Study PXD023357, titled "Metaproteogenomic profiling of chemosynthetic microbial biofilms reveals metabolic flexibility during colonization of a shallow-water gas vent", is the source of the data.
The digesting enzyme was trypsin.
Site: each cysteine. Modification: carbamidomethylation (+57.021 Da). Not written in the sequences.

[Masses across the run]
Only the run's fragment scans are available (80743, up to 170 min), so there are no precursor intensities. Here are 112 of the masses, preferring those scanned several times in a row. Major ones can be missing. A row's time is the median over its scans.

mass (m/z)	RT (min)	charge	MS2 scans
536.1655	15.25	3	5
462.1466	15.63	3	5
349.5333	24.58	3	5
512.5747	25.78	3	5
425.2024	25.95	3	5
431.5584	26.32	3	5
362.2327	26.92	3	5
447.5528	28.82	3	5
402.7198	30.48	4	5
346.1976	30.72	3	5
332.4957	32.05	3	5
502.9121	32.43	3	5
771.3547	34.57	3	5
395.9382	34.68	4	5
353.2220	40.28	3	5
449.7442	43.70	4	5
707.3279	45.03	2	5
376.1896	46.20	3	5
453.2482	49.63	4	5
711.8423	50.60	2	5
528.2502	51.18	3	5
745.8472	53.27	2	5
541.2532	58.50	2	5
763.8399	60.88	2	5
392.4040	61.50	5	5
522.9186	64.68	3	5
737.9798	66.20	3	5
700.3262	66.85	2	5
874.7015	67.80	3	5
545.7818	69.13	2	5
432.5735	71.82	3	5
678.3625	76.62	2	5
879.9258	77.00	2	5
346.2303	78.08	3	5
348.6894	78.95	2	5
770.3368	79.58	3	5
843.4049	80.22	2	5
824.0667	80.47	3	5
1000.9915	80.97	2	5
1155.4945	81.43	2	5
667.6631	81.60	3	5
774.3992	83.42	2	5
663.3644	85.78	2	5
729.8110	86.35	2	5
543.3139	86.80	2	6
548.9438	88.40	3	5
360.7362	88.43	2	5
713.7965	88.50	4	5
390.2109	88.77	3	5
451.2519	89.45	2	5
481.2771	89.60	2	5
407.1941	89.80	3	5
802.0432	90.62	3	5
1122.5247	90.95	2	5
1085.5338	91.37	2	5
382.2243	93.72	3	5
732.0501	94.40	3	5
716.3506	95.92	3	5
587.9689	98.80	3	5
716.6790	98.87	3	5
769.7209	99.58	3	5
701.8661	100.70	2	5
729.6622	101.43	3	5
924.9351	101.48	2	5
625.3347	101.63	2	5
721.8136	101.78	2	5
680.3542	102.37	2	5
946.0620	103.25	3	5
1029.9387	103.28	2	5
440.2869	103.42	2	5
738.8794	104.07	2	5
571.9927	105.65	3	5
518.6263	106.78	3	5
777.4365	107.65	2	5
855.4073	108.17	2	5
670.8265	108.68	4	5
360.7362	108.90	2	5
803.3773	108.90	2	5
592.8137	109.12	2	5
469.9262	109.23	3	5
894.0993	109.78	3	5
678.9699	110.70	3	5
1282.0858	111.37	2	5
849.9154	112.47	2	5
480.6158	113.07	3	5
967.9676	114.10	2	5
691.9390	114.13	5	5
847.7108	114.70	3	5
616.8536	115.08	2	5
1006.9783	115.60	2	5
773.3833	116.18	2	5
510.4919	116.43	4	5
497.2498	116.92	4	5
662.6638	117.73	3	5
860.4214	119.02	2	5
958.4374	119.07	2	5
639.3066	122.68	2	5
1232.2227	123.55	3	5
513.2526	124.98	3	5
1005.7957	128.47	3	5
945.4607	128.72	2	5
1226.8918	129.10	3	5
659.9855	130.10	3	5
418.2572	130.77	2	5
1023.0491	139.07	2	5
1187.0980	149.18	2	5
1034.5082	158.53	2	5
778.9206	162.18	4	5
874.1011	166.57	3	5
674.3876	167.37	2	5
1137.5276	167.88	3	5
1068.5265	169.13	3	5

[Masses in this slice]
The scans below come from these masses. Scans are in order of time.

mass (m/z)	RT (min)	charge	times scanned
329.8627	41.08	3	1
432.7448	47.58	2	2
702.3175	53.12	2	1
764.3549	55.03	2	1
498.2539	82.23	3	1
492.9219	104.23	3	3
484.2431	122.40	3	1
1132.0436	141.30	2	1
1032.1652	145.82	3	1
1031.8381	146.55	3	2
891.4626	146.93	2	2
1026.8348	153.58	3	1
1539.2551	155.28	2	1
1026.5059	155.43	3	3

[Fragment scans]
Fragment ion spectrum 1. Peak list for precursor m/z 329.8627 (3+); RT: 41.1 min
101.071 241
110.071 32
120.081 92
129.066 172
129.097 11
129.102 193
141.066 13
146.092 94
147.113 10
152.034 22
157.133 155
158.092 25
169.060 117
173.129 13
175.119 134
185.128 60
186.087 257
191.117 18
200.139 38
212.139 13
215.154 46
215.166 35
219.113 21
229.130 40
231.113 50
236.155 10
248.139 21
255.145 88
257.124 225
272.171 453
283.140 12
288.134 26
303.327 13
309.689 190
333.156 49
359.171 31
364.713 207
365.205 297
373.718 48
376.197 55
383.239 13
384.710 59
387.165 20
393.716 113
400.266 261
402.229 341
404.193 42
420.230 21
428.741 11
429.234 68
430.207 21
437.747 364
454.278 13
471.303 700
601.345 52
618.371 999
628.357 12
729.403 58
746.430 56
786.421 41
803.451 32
Top candidate: IAGQFAKPR, probability 99%
Peak assignments:
immonium Q 101.071
immonium F 120.081
internal-AG 129.066
a2 157.133
y1-17 158.092
y1 175.119
b2 185.128
internal-GQ 186.087
internal-FA-28 191.117
internal-AK 200.139
internal-FA 219.113
y4(2+) 236.155
y2-17 255.145
internal-AGQ 257.124
y2 272.171
y5(2+) 309.689
internal-GQF 333.156
y6-17(2+) 365.205
y6(2+) 373.718
y3-17 383.239
y7-17(2+) 393.716
y3 400.266
y7(2+) 402.229
internal-AGQF 404.193
y8-17(2+) 429.234
y8(2+) 437.747
y4-17 454.278
y4 471.303
y5-17 601.345
y5 618.371
y6-17 729.403
y6 746.430
y7-17 786.421
y7 803.451

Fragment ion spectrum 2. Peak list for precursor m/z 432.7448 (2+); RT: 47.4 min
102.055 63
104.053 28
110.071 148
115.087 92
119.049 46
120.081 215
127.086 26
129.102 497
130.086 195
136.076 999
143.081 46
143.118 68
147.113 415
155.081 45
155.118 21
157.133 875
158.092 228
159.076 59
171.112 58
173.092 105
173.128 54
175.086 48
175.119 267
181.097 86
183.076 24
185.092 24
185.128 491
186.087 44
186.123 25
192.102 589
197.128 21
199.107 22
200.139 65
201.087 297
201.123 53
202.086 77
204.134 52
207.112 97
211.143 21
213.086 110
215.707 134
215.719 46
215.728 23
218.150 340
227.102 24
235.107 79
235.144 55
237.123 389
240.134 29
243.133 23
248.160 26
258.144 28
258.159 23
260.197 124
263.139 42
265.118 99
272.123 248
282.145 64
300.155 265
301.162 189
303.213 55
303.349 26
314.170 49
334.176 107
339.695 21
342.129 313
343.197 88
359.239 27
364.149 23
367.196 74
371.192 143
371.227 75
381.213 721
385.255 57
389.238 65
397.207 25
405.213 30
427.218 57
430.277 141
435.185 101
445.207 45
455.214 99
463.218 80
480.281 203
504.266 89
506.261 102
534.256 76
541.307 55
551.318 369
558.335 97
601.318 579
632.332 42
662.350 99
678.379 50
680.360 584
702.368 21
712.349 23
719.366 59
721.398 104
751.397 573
Top candidate: LAEAVYAK, probability 98%
Peak assignments:
immonium E 102.055
y1-18 129.102
y1-17 130.086
immonium Y 136.076
internal-AV-28 143.118
y1 147.113
a2 157.133
internal-AV 171.112
internal-AE-28 173.092
internal-AE-18 183.076
b2 185.128
y2-18 200.139
internal-AE 201.087
y2-17 201.123
internal-YA-28 207.112
y2 218.150
internal-YA 235.107
internal-VY-28 235.144
internal-VY 263.139
internal-AEA 272.123
internal-EAV-18 282.145
internal-EAV 300.155
b3 314.170
internal-AVY 334.176
b4-18 367.196
internal-AEAV 371.192
y3 381.213
internal-AVYA 405.213
internal-EAVY 463.218
y4 480.281
y5 551.318
y6-18 662.350
y6 680.360
y7 751.397

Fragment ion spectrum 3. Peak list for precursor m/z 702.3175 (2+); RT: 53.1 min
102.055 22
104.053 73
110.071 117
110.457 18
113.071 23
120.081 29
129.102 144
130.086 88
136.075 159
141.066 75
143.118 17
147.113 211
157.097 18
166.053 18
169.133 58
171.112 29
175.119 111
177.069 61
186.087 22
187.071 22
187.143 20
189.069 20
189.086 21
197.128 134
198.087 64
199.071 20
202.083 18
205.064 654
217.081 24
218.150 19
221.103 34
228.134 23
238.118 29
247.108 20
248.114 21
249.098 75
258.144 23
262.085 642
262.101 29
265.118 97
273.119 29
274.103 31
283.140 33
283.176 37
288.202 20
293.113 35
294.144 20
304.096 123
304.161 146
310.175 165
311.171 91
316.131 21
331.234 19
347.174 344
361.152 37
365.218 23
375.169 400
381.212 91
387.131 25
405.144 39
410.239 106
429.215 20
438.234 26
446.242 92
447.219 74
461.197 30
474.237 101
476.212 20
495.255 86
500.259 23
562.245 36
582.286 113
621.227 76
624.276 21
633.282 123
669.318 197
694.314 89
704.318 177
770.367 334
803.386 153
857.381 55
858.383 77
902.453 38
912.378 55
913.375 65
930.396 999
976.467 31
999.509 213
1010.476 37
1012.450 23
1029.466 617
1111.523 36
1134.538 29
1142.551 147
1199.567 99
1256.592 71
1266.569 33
Top candidate: M(ox)GGLVCTSSNAYK, probability 99%
Peak assignments:
immonium M 104.053
y1-18 129.102
y1-17 130.086
immonium Y 136.075
b2-64 141.066
internal-GL-28 143.118
y1 147.113
internal-GL 171.112
a2 177.069
internal-NA 186.087
internal-TS 189.086
b3-64 198.087
internal-SN 202.083
b2 205.064
internal-GGL 228.134
b3 262.085
internal-SNA 273.119
y2 310.175
b4-64 311.171
a4 347.174
internal-VCT 361.152
b4 375.169
y3 381.212
b5-64 410.239
a5 446.242
b5 474.237
y4 495.255
y5 582.286
y6 669.318
y7 770.367
y8-18 912.378
y8-17 913.375
y8 930.396
y9 1029.466
y10 1142.551
y11 1199.567
y12 1256.592

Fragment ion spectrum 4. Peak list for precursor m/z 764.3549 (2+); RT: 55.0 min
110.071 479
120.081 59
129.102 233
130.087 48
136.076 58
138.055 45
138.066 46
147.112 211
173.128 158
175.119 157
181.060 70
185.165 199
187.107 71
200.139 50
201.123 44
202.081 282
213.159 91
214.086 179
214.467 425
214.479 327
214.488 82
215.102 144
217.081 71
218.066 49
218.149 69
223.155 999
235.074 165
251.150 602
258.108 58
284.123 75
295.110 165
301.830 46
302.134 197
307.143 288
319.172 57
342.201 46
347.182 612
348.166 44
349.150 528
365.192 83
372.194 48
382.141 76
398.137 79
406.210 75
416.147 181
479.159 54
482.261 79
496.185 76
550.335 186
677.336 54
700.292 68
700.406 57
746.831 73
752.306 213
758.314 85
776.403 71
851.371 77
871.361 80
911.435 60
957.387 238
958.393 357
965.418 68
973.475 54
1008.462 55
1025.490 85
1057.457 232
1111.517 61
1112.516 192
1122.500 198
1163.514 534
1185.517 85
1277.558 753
Top candidate: HINPTNVCADVCK, probability 99%
Peak assignments:
immonium H 110.071
y1-18 129.102
y1-17 130.087
y1 147.112
internal-DV-28 187.107
internal-DV 215.102
a2 223.155
b2 251.150
y2 307.143
b3-18 347.182
b3-17 348.166
b3 365.192
y3 406.210
b6 677.336
y6 752.306
b7 776.403
y7 851.371
y8 965.418
b10 1122.500
y10 1163.514
y11 1277.558

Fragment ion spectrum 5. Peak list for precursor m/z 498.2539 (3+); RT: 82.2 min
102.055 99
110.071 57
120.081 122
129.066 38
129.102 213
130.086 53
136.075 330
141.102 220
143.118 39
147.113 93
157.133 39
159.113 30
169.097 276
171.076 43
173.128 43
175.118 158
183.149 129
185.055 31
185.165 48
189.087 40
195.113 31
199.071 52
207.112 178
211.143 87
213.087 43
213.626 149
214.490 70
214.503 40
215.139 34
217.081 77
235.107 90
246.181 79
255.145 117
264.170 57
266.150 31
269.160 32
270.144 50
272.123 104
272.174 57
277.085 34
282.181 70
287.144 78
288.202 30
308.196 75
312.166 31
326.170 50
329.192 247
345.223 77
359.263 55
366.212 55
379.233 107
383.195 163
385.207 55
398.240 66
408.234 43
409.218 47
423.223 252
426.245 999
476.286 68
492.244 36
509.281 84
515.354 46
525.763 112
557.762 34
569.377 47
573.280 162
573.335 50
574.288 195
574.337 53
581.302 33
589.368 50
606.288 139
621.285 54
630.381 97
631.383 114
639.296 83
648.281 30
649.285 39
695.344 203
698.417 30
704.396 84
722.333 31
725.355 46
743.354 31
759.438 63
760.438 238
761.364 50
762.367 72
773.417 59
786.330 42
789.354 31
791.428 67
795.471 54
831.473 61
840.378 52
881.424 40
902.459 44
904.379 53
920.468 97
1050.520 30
Top candidate: APLPPIDSEM(ox)PPGR, probability 99%
Peak assignments:
immonium E 102.055
a2 141.102
b2 169.097
y1 175.118
y4(2+) 213.626
y5-64(2+) 255.145
b3-18 264.170
b3 282.181
y5(2+) 287.144
internal-PLP 308.196
y3-17 312.166
internal-PID 326.170
y3 329.192
b4 379.233
y4-18 408.234
y4-17 409.218
internal-PPID 423.223
y4 426.245
b5 476.286
parent-18(3+) 492.244
y5-64 509.281
y10-64(2+) 525.763
y10(2+) 557.762
y5 573.280
y11-64(2+) 574.288
b6 589.368
y11(2+) 606.288
internal-PPIDSE 639.296
b7 704.396
y7-64 725.355
b8-18 773.417
y7 789.354
b8 791.428
y8-64 840.378
b9-18 902.459
y8 904.379
b9 920.468
y10-64 1050.520
Looks chimeric with: TDTKSDLVDGVIVK/3 at m/z 497.27, with y1 147.113, b2 217.081, y2 246.181, y3 359.263, y5 515.354, y6 630.381, b6 648.281, b7 761.364

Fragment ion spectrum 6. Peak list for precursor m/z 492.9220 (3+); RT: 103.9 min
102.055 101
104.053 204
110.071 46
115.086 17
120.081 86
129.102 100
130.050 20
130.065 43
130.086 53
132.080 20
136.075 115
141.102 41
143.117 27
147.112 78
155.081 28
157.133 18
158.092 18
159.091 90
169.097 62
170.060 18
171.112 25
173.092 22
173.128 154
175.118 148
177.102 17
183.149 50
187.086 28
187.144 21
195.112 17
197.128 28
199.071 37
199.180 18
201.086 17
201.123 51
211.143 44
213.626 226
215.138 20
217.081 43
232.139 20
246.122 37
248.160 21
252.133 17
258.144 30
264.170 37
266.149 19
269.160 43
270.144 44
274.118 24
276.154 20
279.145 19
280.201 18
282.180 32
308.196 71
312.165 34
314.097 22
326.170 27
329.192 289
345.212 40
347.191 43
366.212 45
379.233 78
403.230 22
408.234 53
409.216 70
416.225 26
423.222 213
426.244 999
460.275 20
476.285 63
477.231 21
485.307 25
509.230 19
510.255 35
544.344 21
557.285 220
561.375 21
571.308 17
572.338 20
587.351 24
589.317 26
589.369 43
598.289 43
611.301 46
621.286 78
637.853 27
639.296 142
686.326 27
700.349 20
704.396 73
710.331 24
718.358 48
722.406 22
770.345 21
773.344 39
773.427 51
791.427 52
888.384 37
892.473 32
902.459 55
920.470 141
Against scan 5, the neutral mass is about 16.00 Da lighter. Shared peaks include scan 5's b6, b7, b8, b9, y1, y3, y4 and y4(2+). Shifted by that mass, divided by the ion's charge: scan 5's y5 to 557.285, y5(2+) to 279.145, y8 to 888.384, y11(2+) to 598.289.
Top candidate: APLPPIDSEMPPGR, probability 99%
Peak assignments:
immonium E 102.055
immonium M 104.053
a2 141.102
internal-PG 155.081
y1-17 158.092
b2 169.097
y1 175.118
internal-PL-28 183.149
internal-PP 195.112
internal-SE-18 199.071
internal-PL 211.143
y4(2+) 213.626
internal-SE 217.081
y2 232.139
internal-PPG 252.133
b3-18 264.170
y5(2+) 279.145
b3 282.180
internal-PLP 308.196
y3-17 312.165
internal-PID 326.170
y3 329.192
b4 379.233
y4-18 408.234
y4-17 409.216
internal-PPID 423.222
y4 426.244
b5 476.285
internal-PPIDS 510.255
y5 557.285
a6 561.375
b6 589.369
y11(2+) 598.289
internal-PPIDSE 639.296
y6 686.326
b7 704.396
b8 791.427
y8 888.384
a9 892.473
b9-18 902.459
b9 920.470

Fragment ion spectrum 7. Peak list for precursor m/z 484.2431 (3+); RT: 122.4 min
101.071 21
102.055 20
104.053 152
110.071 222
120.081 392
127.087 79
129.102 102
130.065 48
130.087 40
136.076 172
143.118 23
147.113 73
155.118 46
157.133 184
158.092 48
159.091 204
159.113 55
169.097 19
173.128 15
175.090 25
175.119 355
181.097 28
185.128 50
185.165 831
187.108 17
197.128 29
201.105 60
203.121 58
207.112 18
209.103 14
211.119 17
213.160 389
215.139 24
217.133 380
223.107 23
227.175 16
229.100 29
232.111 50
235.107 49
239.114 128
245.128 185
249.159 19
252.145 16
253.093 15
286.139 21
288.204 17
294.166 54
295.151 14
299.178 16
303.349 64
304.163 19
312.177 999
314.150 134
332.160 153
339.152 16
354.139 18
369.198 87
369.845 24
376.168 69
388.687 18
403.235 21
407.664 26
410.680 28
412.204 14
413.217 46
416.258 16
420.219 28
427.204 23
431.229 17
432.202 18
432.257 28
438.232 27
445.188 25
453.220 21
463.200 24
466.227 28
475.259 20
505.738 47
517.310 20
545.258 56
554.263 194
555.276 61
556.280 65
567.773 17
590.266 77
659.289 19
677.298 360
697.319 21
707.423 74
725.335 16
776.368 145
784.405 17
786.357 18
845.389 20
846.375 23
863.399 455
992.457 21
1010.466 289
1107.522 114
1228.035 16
Top candidate: LVMPFSVSYDHR, probability 99%
Peak assignments:
immonium M 104.053
immonium H 110.071
immonium F 120.081
immonium Y 136.076
y1-17 158.092
internal-SV-28 159.113
internal-SV-18 169.097
y1 175.119
a2 185.165
internal-SV 187.108
internal-MP-28 201.105
internal-FS-28 207.112
b2 213.160
internal-PF-28 217.133
internal-MP 229.100
internal-FS 235.107
internal-PF 245.128
internal-DH 253.093
y2-18 294.166
y2-17 295.151
y2 312.177
internal-PFS-18 314.150
internal-PFS 332.160
y5(2+) 339.152
y9(3+) 369.845
internal-MPF 376.168
y6(2+) 388.687
y3 427.204
internal-PFSV 431.229
y7(2+) 432.202
internal-MPFS 463.200
y8(2+) 505.738
y9-18(2+) 545.258
y9(2+) 554.263
y4 590.266
y5-18 659.289
y5 677.298
y6 776.368
y7-18 845.389
y7-17 846.375
y7 863.399
y8-18 992.457
y8 1010.466
y9 1107.522

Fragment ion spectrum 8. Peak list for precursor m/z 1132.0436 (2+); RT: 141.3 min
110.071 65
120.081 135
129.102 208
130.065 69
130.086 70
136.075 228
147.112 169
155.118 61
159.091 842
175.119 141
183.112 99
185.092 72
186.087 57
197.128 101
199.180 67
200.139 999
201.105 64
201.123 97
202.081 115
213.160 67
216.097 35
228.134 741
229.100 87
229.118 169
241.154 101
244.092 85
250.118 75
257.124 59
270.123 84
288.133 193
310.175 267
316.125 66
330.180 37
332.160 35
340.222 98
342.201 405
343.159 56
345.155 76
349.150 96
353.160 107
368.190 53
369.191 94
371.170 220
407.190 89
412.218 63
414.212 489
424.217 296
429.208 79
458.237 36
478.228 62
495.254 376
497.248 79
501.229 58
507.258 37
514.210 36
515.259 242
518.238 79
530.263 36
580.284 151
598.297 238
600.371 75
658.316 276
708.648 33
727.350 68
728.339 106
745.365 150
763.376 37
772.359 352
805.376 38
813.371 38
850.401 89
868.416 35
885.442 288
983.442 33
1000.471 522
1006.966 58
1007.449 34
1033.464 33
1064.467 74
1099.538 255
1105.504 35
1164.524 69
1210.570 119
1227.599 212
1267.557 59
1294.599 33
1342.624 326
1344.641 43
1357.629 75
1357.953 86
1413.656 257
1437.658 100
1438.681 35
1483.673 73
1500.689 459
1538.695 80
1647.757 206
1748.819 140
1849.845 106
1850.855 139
Top candidate: NIWTTFSADQVDLNYANYK, probability 90%
Peak assignments:
immonium F 120.081
y1-18 129.102
y1-17 130.086
immonium Y 136.075
y1 147.112
immonium W 159.091
internal-AN 186.087
a2 200.139
internal-DL-28 201.123
internal-DQ-28 216.097
b2 228.134
internal-DL 229.118
internal-DQ 244.092
internal-WT-18 270.123
internal-WT 288.133
y2 310.175
internal-DQV 343.159
internal-NYA 349.150
y3-17 407.190
b3 414.212
y3 424.217
y4-17 478.228
y4 495.254
b4-18 497.248
b4 515.259
b5-18 598.297
y5 658.316
b6-18 745.365
b6 763.376
y6 772.359
b7 850.401
y7-17 868.416
y7 885.442
y8-17 983.442
y8 1000.471
y9 1099.538
b10 1164.524
y10-17 1210.570
y10 1227.599
y11 1342.624
y12 1413.656
y13-17 1483.673
y13 1500.689
y14 1647.757
y15 1748.819
y16 1849.845
y16+i 1850.855

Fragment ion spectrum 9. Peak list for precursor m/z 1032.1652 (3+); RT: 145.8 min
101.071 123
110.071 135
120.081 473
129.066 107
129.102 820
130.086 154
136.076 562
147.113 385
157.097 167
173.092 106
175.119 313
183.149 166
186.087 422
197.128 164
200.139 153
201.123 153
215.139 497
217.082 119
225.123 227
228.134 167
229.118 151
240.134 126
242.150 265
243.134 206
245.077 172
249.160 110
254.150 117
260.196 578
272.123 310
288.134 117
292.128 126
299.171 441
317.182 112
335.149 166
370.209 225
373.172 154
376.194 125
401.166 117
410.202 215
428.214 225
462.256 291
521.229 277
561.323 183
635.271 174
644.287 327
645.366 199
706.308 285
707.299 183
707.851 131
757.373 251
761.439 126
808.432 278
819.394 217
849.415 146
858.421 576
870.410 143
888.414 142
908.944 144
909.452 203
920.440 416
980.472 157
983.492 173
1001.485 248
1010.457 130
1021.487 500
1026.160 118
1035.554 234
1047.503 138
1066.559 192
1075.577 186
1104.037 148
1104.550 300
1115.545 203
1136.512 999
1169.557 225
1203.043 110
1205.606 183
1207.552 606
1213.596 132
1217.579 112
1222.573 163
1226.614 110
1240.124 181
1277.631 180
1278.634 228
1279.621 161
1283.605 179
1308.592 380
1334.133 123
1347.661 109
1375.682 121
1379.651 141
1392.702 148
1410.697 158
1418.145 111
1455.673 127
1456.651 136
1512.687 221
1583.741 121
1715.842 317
Top candidate: ELGQPIIM(ox)HDFLTAGFTAN(deam)TTLANWCR, probability 90%; ELGQP(ox)IIMHDFLTAGFTAN(deam)TTLANWCR, probability 5%
Positional isomers that this scan does not fully resolve.
Peak assignments (best match):
immonium Q 101.071
immonium H 110.071
immonium F 120.081
y1 175.119
a2 215.139
b2-18 225.123
b2 243.134
internal-LGQ 299.171
y2 335.149
y6(2+) 410.202
b4 428.214
y3 521.229
y4 635.271
y5 706.308
y6 819.394
y7 920.440
y8 1021.487
parent-18(3+) 1026.160
y9 1136.512
y10 1207.552
b24-18(2+) 1278.634
b11-18 1279.621
y11 1308.592
y23(2+) 1334.133
b12-18 1392.702
b12 1410.697
y12 1455.673
y13 1512.687

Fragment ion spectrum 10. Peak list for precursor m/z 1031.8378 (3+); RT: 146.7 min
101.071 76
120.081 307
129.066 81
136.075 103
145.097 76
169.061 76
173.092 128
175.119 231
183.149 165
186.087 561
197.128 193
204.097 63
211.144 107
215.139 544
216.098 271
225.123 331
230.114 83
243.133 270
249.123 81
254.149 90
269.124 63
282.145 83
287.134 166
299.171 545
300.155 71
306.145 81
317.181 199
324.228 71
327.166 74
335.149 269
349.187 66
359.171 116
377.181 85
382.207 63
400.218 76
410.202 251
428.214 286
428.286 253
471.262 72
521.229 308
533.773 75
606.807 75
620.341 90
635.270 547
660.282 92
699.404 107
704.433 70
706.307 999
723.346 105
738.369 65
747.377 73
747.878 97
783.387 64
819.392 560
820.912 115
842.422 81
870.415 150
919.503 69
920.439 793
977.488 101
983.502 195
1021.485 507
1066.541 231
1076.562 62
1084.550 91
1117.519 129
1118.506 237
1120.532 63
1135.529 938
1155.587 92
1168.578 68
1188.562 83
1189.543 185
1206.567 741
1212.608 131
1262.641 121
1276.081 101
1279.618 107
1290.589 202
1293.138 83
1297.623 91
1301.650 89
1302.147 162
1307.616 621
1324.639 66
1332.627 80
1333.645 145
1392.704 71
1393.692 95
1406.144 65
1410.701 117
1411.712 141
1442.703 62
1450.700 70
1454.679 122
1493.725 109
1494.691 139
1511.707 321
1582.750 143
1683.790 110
Relative to scan 9, this peptide measures about 0.98 Da lighter. The peaks in common include scan 9's y2, y3, y4, y5, y6, y6(2+), y7 and y8. Shifted by that mass: that scan's y9 to 1135.529, y10 to 1206.567, y11 to 1307.616, y12 to 1454.679, y13 to 1511.707.
Top candidate: ELGQPIIM(ox)HDFLTAGFTANTTLANWCR, probability 99%
Peak assignments:
immonium Q 101.071
immonium F 120.081
internal-AG 129.066
internal-TA-28 145.097
internal-TA 173.092
y1 175.119
internal-PI-28 183.149
internal-GQ 186.087
internal-PI 211.144
a2 215.139
internal-NT 216.098
b2-18 225.123
internal-TAG 230.114
b2 243.133
internal-FT 249.123
internal-TAN-18 269.124
b3-18 282.145
internal-TAN 287.134
internal-LGQ 299.171
b3 300.155
internal-GFT 306.145
internal-PII 324.228
y2 335.149
internal-TAGF 377.181
a4 400.218
y6(2+) 410.202
b4 428.214
internal-PIIM(ox) 471.262
y3 521.229
b6-18 620.341
y4 635.270
y5 706.307
internal-PIIM(ox)HD 723.346
b13-18(2+) 747.377
b13-18(2+)+i 747.878
b14-17(2+) 783.387
y6 819.392
y7 920.439
y8 1021.485
y9-18 1117.519
y9-17 1118.506
y9 1135.529
y10-18 1188.562
y10-17 1189.543
y10 1206.567
b11-18 1279.618
y11-17 1290.589
b11 1297.623
y23-64(2+) 1301.650
y23-64(2+)+i 1302.147
y11 1307.616
y23-18(2+) 1324.639
y23(2+) 1333.645
b12-18 1392.704
b12-17 1393.692
b12 1410.701
b12+i 1411.712
y12 1454.679
y13 1511.707
y14 1582.750
y15 1683.790

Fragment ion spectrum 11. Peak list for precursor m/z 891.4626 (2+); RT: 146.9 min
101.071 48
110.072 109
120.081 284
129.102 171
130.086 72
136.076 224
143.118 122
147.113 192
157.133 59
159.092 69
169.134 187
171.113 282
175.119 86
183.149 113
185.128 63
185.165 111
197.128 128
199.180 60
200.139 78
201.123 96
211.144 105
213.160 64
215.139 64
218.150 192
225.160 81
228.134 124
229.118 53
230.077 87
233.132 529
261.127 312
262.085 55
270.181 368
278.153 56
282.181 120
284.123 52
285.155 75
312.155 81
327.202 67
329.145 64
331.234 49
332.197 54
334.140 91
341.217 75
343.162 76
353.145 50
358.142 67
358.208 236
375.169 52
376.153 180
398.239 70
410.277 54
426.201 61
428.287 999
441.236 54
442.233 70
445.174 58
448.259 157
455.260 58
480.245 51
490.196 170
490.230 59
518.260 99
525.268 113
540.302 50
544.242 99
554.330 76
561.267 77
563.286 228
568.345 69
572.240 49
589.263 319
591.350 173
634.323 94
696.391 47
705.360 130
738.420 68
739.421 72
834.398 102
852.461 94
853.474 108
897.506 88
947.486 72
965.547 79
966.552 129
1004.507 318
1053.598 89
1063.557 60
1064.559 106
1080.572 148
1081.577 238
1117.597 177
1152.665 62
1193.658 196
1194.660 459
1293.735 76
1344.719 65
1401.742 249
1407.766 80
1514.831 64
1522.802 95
Top candidate: M(ox)LDNVIDLNFYPLAK, probability 99%
Peak assignments:
immonium F 120.081
y1-18 129.102
y1-17 130.086
immonium Y 136.076
y1 147.113
b2-64 197.128
y2-18 200.139
y2-17 201.123
y2 218.150
a2 233.132
b2 261.127
internal-PLA 282.181
b3-64 312.155
internal-NVI 327.202
internal-DNV 329.145
y3 331.234
internal-LDN 343.162
b3-18 358.142
b3 376.153
y4-18 410.277
b4-64 426.201
y4 428.287
internal-LDNV 442.233
b4 490.196
internal-DLNF 490.230
b5-64 525.268
a5 561.267
b5-17 572.240
b5 589.263
y5 591.350
y6 738.420
y7 852.461
y8 965.547
y9 1080.572
y10 1193.658

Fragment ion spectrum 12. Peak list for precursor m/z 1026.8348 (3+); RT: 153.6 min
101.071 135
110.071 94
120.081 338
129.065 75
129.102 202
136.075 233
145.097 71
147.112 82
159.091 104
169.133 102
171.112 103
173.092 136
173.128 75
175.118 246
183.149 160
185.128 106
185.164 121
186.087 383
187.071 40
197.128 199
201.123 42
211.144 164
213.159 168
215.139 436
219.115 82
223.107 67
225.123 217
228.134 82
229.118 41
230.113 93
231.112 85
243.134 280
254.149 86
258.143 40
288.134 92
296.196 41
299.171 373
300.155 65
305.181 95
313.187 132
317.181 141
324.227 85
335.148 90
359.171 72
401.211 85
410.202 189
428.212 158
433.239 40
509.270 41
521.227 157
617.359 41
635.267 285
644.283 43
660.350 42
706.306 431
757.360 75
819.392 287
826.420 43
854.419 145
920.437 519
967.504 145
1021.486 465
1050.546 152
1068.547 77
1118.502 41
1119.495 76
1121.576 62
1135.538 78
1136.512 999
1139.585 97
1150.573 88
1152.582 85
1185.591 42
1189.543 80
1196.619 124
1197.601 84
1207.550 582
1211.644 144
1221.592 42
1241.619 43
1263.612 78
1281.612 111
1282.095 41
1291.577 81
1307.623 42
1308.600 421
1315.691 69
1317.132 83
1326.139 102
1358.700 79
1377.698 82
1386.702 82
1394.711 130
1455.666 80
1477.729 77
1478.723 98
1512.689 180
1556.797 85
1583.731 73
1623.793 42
Against scan 9, this peptide measures about 15.99 Da lighter. The peaks in common include that scan's y6(2+), y7, y8, y9, y10, y11, y12 and y13. Shifted by that mass, divided by the ion's charge: that scan's b12 to 1394.711, y23(2+) to 1326.139.
Top candidate: ELGQPIIMHDFLTAGFTAN(deam)TTLANWCR, probability 99%
Peak assignments:
immonium Q 101.071
immonium H 110.071
immonium F 120.081
internal-AG 129.065
internal-TA-28 145.097
immonium W 159.091
internal-LG 171.112
internal-TA 173.092
y1 175.118
internal-PI-28 183.149
internal-LA 185.128
internal-GQ 186.087
internal-AN(deam) 187.071
internal-PI 211.144
a2 215.139
b2-18 225.123
internal-TAG 230.113
b2 243.134
internal-LGQ 299.171
b3 300.155
internal-PII 324.227
y2 335.148
y6(2+) 410.202
b4 428.212
y3 521.227
y4 635.267
y5 706.306
y6 819.392
y7 920.437
y8 1021.486
y9-18 1118.502
y9-17 1119.495
y9 1136.512
y10-18 1189.543
y10 1207.550
b11-18 1263.612
y11-17 1291.577
y11 1308.600
y23-18(2+) 1317.132
y23(2+) 1326.139
b12-17 1377.698
b12 1394.711
y12 1455.666
b13-17 1478.723
y13 1512.689
y14 1583.731

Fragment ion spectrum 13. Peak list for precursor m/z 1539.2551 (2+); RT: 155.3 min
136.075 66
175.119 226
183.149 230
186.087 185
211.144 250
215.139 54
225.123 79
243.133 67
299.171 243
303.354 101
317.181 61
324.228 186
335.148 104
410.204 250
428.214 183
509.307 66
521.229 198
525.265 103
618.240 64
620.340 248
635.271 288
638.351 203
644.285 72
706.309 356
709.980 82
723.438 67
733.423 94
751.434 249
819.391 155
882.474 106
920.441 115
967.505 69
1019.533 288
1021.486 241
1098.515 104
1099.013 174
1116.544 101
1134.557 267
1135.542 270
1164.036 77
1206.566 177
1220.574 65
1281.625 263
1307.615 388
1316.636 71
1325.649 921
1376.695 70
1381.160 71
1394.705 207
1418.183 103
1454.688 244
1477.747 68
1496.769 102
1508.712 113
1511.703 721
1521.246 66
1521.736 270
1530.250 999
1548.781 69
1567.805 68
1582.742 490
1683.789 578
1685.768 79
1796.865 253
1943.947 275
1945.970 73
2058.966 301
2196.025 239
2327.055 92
Compared with scan 12, the neutral mass is about 0.99 Da lighter. Shared peaks include that scan's y1, y2, y3, y4, y5, y6, y7 and y8. Shifted by that mass: that scan's y10 to 1206.566, y11 to 1307.615, y12 to 1454.688, y13 to 1511.703, y14 to 1582.742.
Top candidate: ELGQPIIMHDFLTAGFTANTTLANWCR, probability 99%
Peak assignments:
y1 175.119
internal-PI-28 183.149
internal-GQ 186.087
internal-PI 211.144
a2 215.139
b2-18 225.123
b2 243.133
internal-LGQ 299.171
internal-PII 324.228
y2 335.148
b4-18 410.204
b4 428.214
y3 521.229
b5 525.265
y4-17 618.240
b6-18 620.340
y4 635.271
b6 638.351
y5 706.309
a7 723.438
b7-18 733.423
b7 751.434
y6 819.391
b8 882.474
y7 920.441
b9 1019.533
y8 1021.486
y19(2+) 1098.515
y19(2+)+i 1099.013
b10-18 1116.544
b10 1134.557
y20(2+) 1164.036
y10 1206.566
y21(2+) 1220.574
b11 1281.625
y11 1307.615
y23-18(2+) 1316.636
y23(2+) 1325.649
b12-18 1376.695
y24-17(2+) 1381.160
b12 1394.705
y25(2+) 1418.183
y12 1454.688
b13-18 1477.747
y13 1511.703
parent-18(2+) 1530.250
b14-18 1548.781
y14 1582.742
y15 1683.789
y16 1796.865
y17 1943.947
y18 2058.966
y19 2196.025
y20 2327.055

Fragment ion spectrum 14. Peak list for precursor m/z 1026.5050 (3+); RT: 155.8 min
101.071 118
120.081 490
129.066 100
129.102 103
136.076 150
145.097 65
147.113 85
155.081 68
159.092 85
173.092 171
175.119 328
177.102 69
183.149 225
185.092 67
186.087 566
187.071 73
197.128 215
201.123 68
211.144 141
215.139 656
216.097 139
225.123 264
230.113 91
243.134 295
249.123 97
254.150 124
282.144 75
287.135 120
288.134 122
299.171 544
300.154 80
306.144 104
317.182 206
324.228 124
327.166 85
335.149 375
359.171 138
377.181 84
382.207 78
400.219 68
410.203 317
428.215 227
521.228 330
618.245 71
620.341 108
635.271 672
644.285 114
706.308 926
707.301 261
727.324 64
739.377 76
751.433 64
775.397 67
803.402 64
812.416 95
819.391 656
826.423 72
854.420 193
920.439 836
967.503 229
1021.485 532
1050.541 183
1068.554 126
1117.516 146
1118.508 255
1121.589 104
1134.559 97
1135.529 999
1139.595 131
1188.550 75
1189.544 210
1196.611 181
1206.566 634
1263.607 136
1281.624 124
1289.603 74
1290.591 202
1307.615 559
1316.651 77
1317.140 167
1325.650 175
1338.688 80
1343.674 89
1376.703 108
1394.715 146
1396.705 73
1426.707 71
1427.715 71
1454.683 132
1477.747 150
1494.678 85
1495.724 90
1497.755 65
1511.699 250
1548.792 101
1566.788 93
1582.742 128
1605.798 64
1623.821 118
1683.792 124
The same neutral mass as scan 13, at another charge. The peaks in common include that scan's y8, y10, y11, y12, y13, y14, y15 and y23(2+).
Top candidate: ELGQPIIMHDFLTAGFTANTTLANWCR, probability 99%
Peak assignments:
immonium Q 101.071
immonium F 120.081
internal-AG 129.066
internal-TA-28 145.097
internal-TA-18 155.081
immonium W 159.092
internal-TA 173.092
y1 175.119
internal-PI-28 183.149
internal-GQ 186.087
internal-PI 211.144
a2 215.139
internal-NT 216.097
b2-18 225.123
internal-TAG 230.113
b2 243.134
internal-FT 249.123
b3-18 282.144
internal-TAN 287.135
internal-GFT-18 288.134
internal-LGQ 299.171
b3 300.154
internal-GFT 306.144
internal-PII 324.228
y2 335.149
internal-TAGF 377.181
a4 400.219
y6(2+) 410.203
b4 428.215
y3 521.228
y4-17 618.245
b6-18 620.341
y4 635.271
y5 706.308
b13-18(2+) 739.377
b7 751.433
b15-18(2+) 803.402
b15(2+) 812.416
y6 819.391
y7 920.439
y8 1021.485
y9-17 1118.508
b10 1134.559
y9 1135.529
y10-18 1188.550
y10-17 1189.544
y10 1206.566
b11-18 1263.607
b11 1281.624
y11-18 1289.603
y11-17 1290.591
y11 1307.615
y23-18(2+) 1316.651
y23-17(2+) 1317.140
y23(2+) 1325.650
b12-18 1376.703
b12 1394.715
y12 1454.683
b13-18 1477.747
y13-17 1494.678
y13 1511.699
b14-18 1548.792
b14 1566.788
y14 1582.742
b15-18 1605.798
b15 1623.821
y15 1683.792

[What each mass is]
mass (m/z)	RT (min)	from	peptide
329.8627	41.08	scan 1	IAGQFAKPR
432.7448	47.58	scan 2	LAEAVYAK
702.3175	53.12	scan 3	M(ox)GGLVCTSSNAYK
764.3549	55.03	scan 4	HINPTNVCADVCK
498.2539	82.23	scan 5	APLPPIDSEM(ox)PPGR
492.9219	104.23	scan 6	APLPPIDSEMPPGR
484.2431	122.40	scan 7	LVMPFSVSYDHR
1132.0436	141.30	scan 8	NIWTTFSADQVDLNYANYK
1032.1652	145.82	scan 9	ELGQPIIM(ox)HDFLTAGFTAN(deam)TTLANWCR (site uncertain)
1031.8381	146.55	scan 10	ELGQPIIM(ox)HDFLTAGFTANTTLANWCR
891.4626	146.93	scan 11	M(ox)LDNVIDLNFYPLAK
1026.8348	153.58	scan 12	ELGQPIIMHDFLTAGFTAN(deam)TTLANWCR
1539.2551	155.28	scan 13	ELGQPIIMHDFLTAGFTANTTLANWCR
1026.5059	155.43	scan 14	ELGQPIIMHDFLTAGFTANTTLANWCR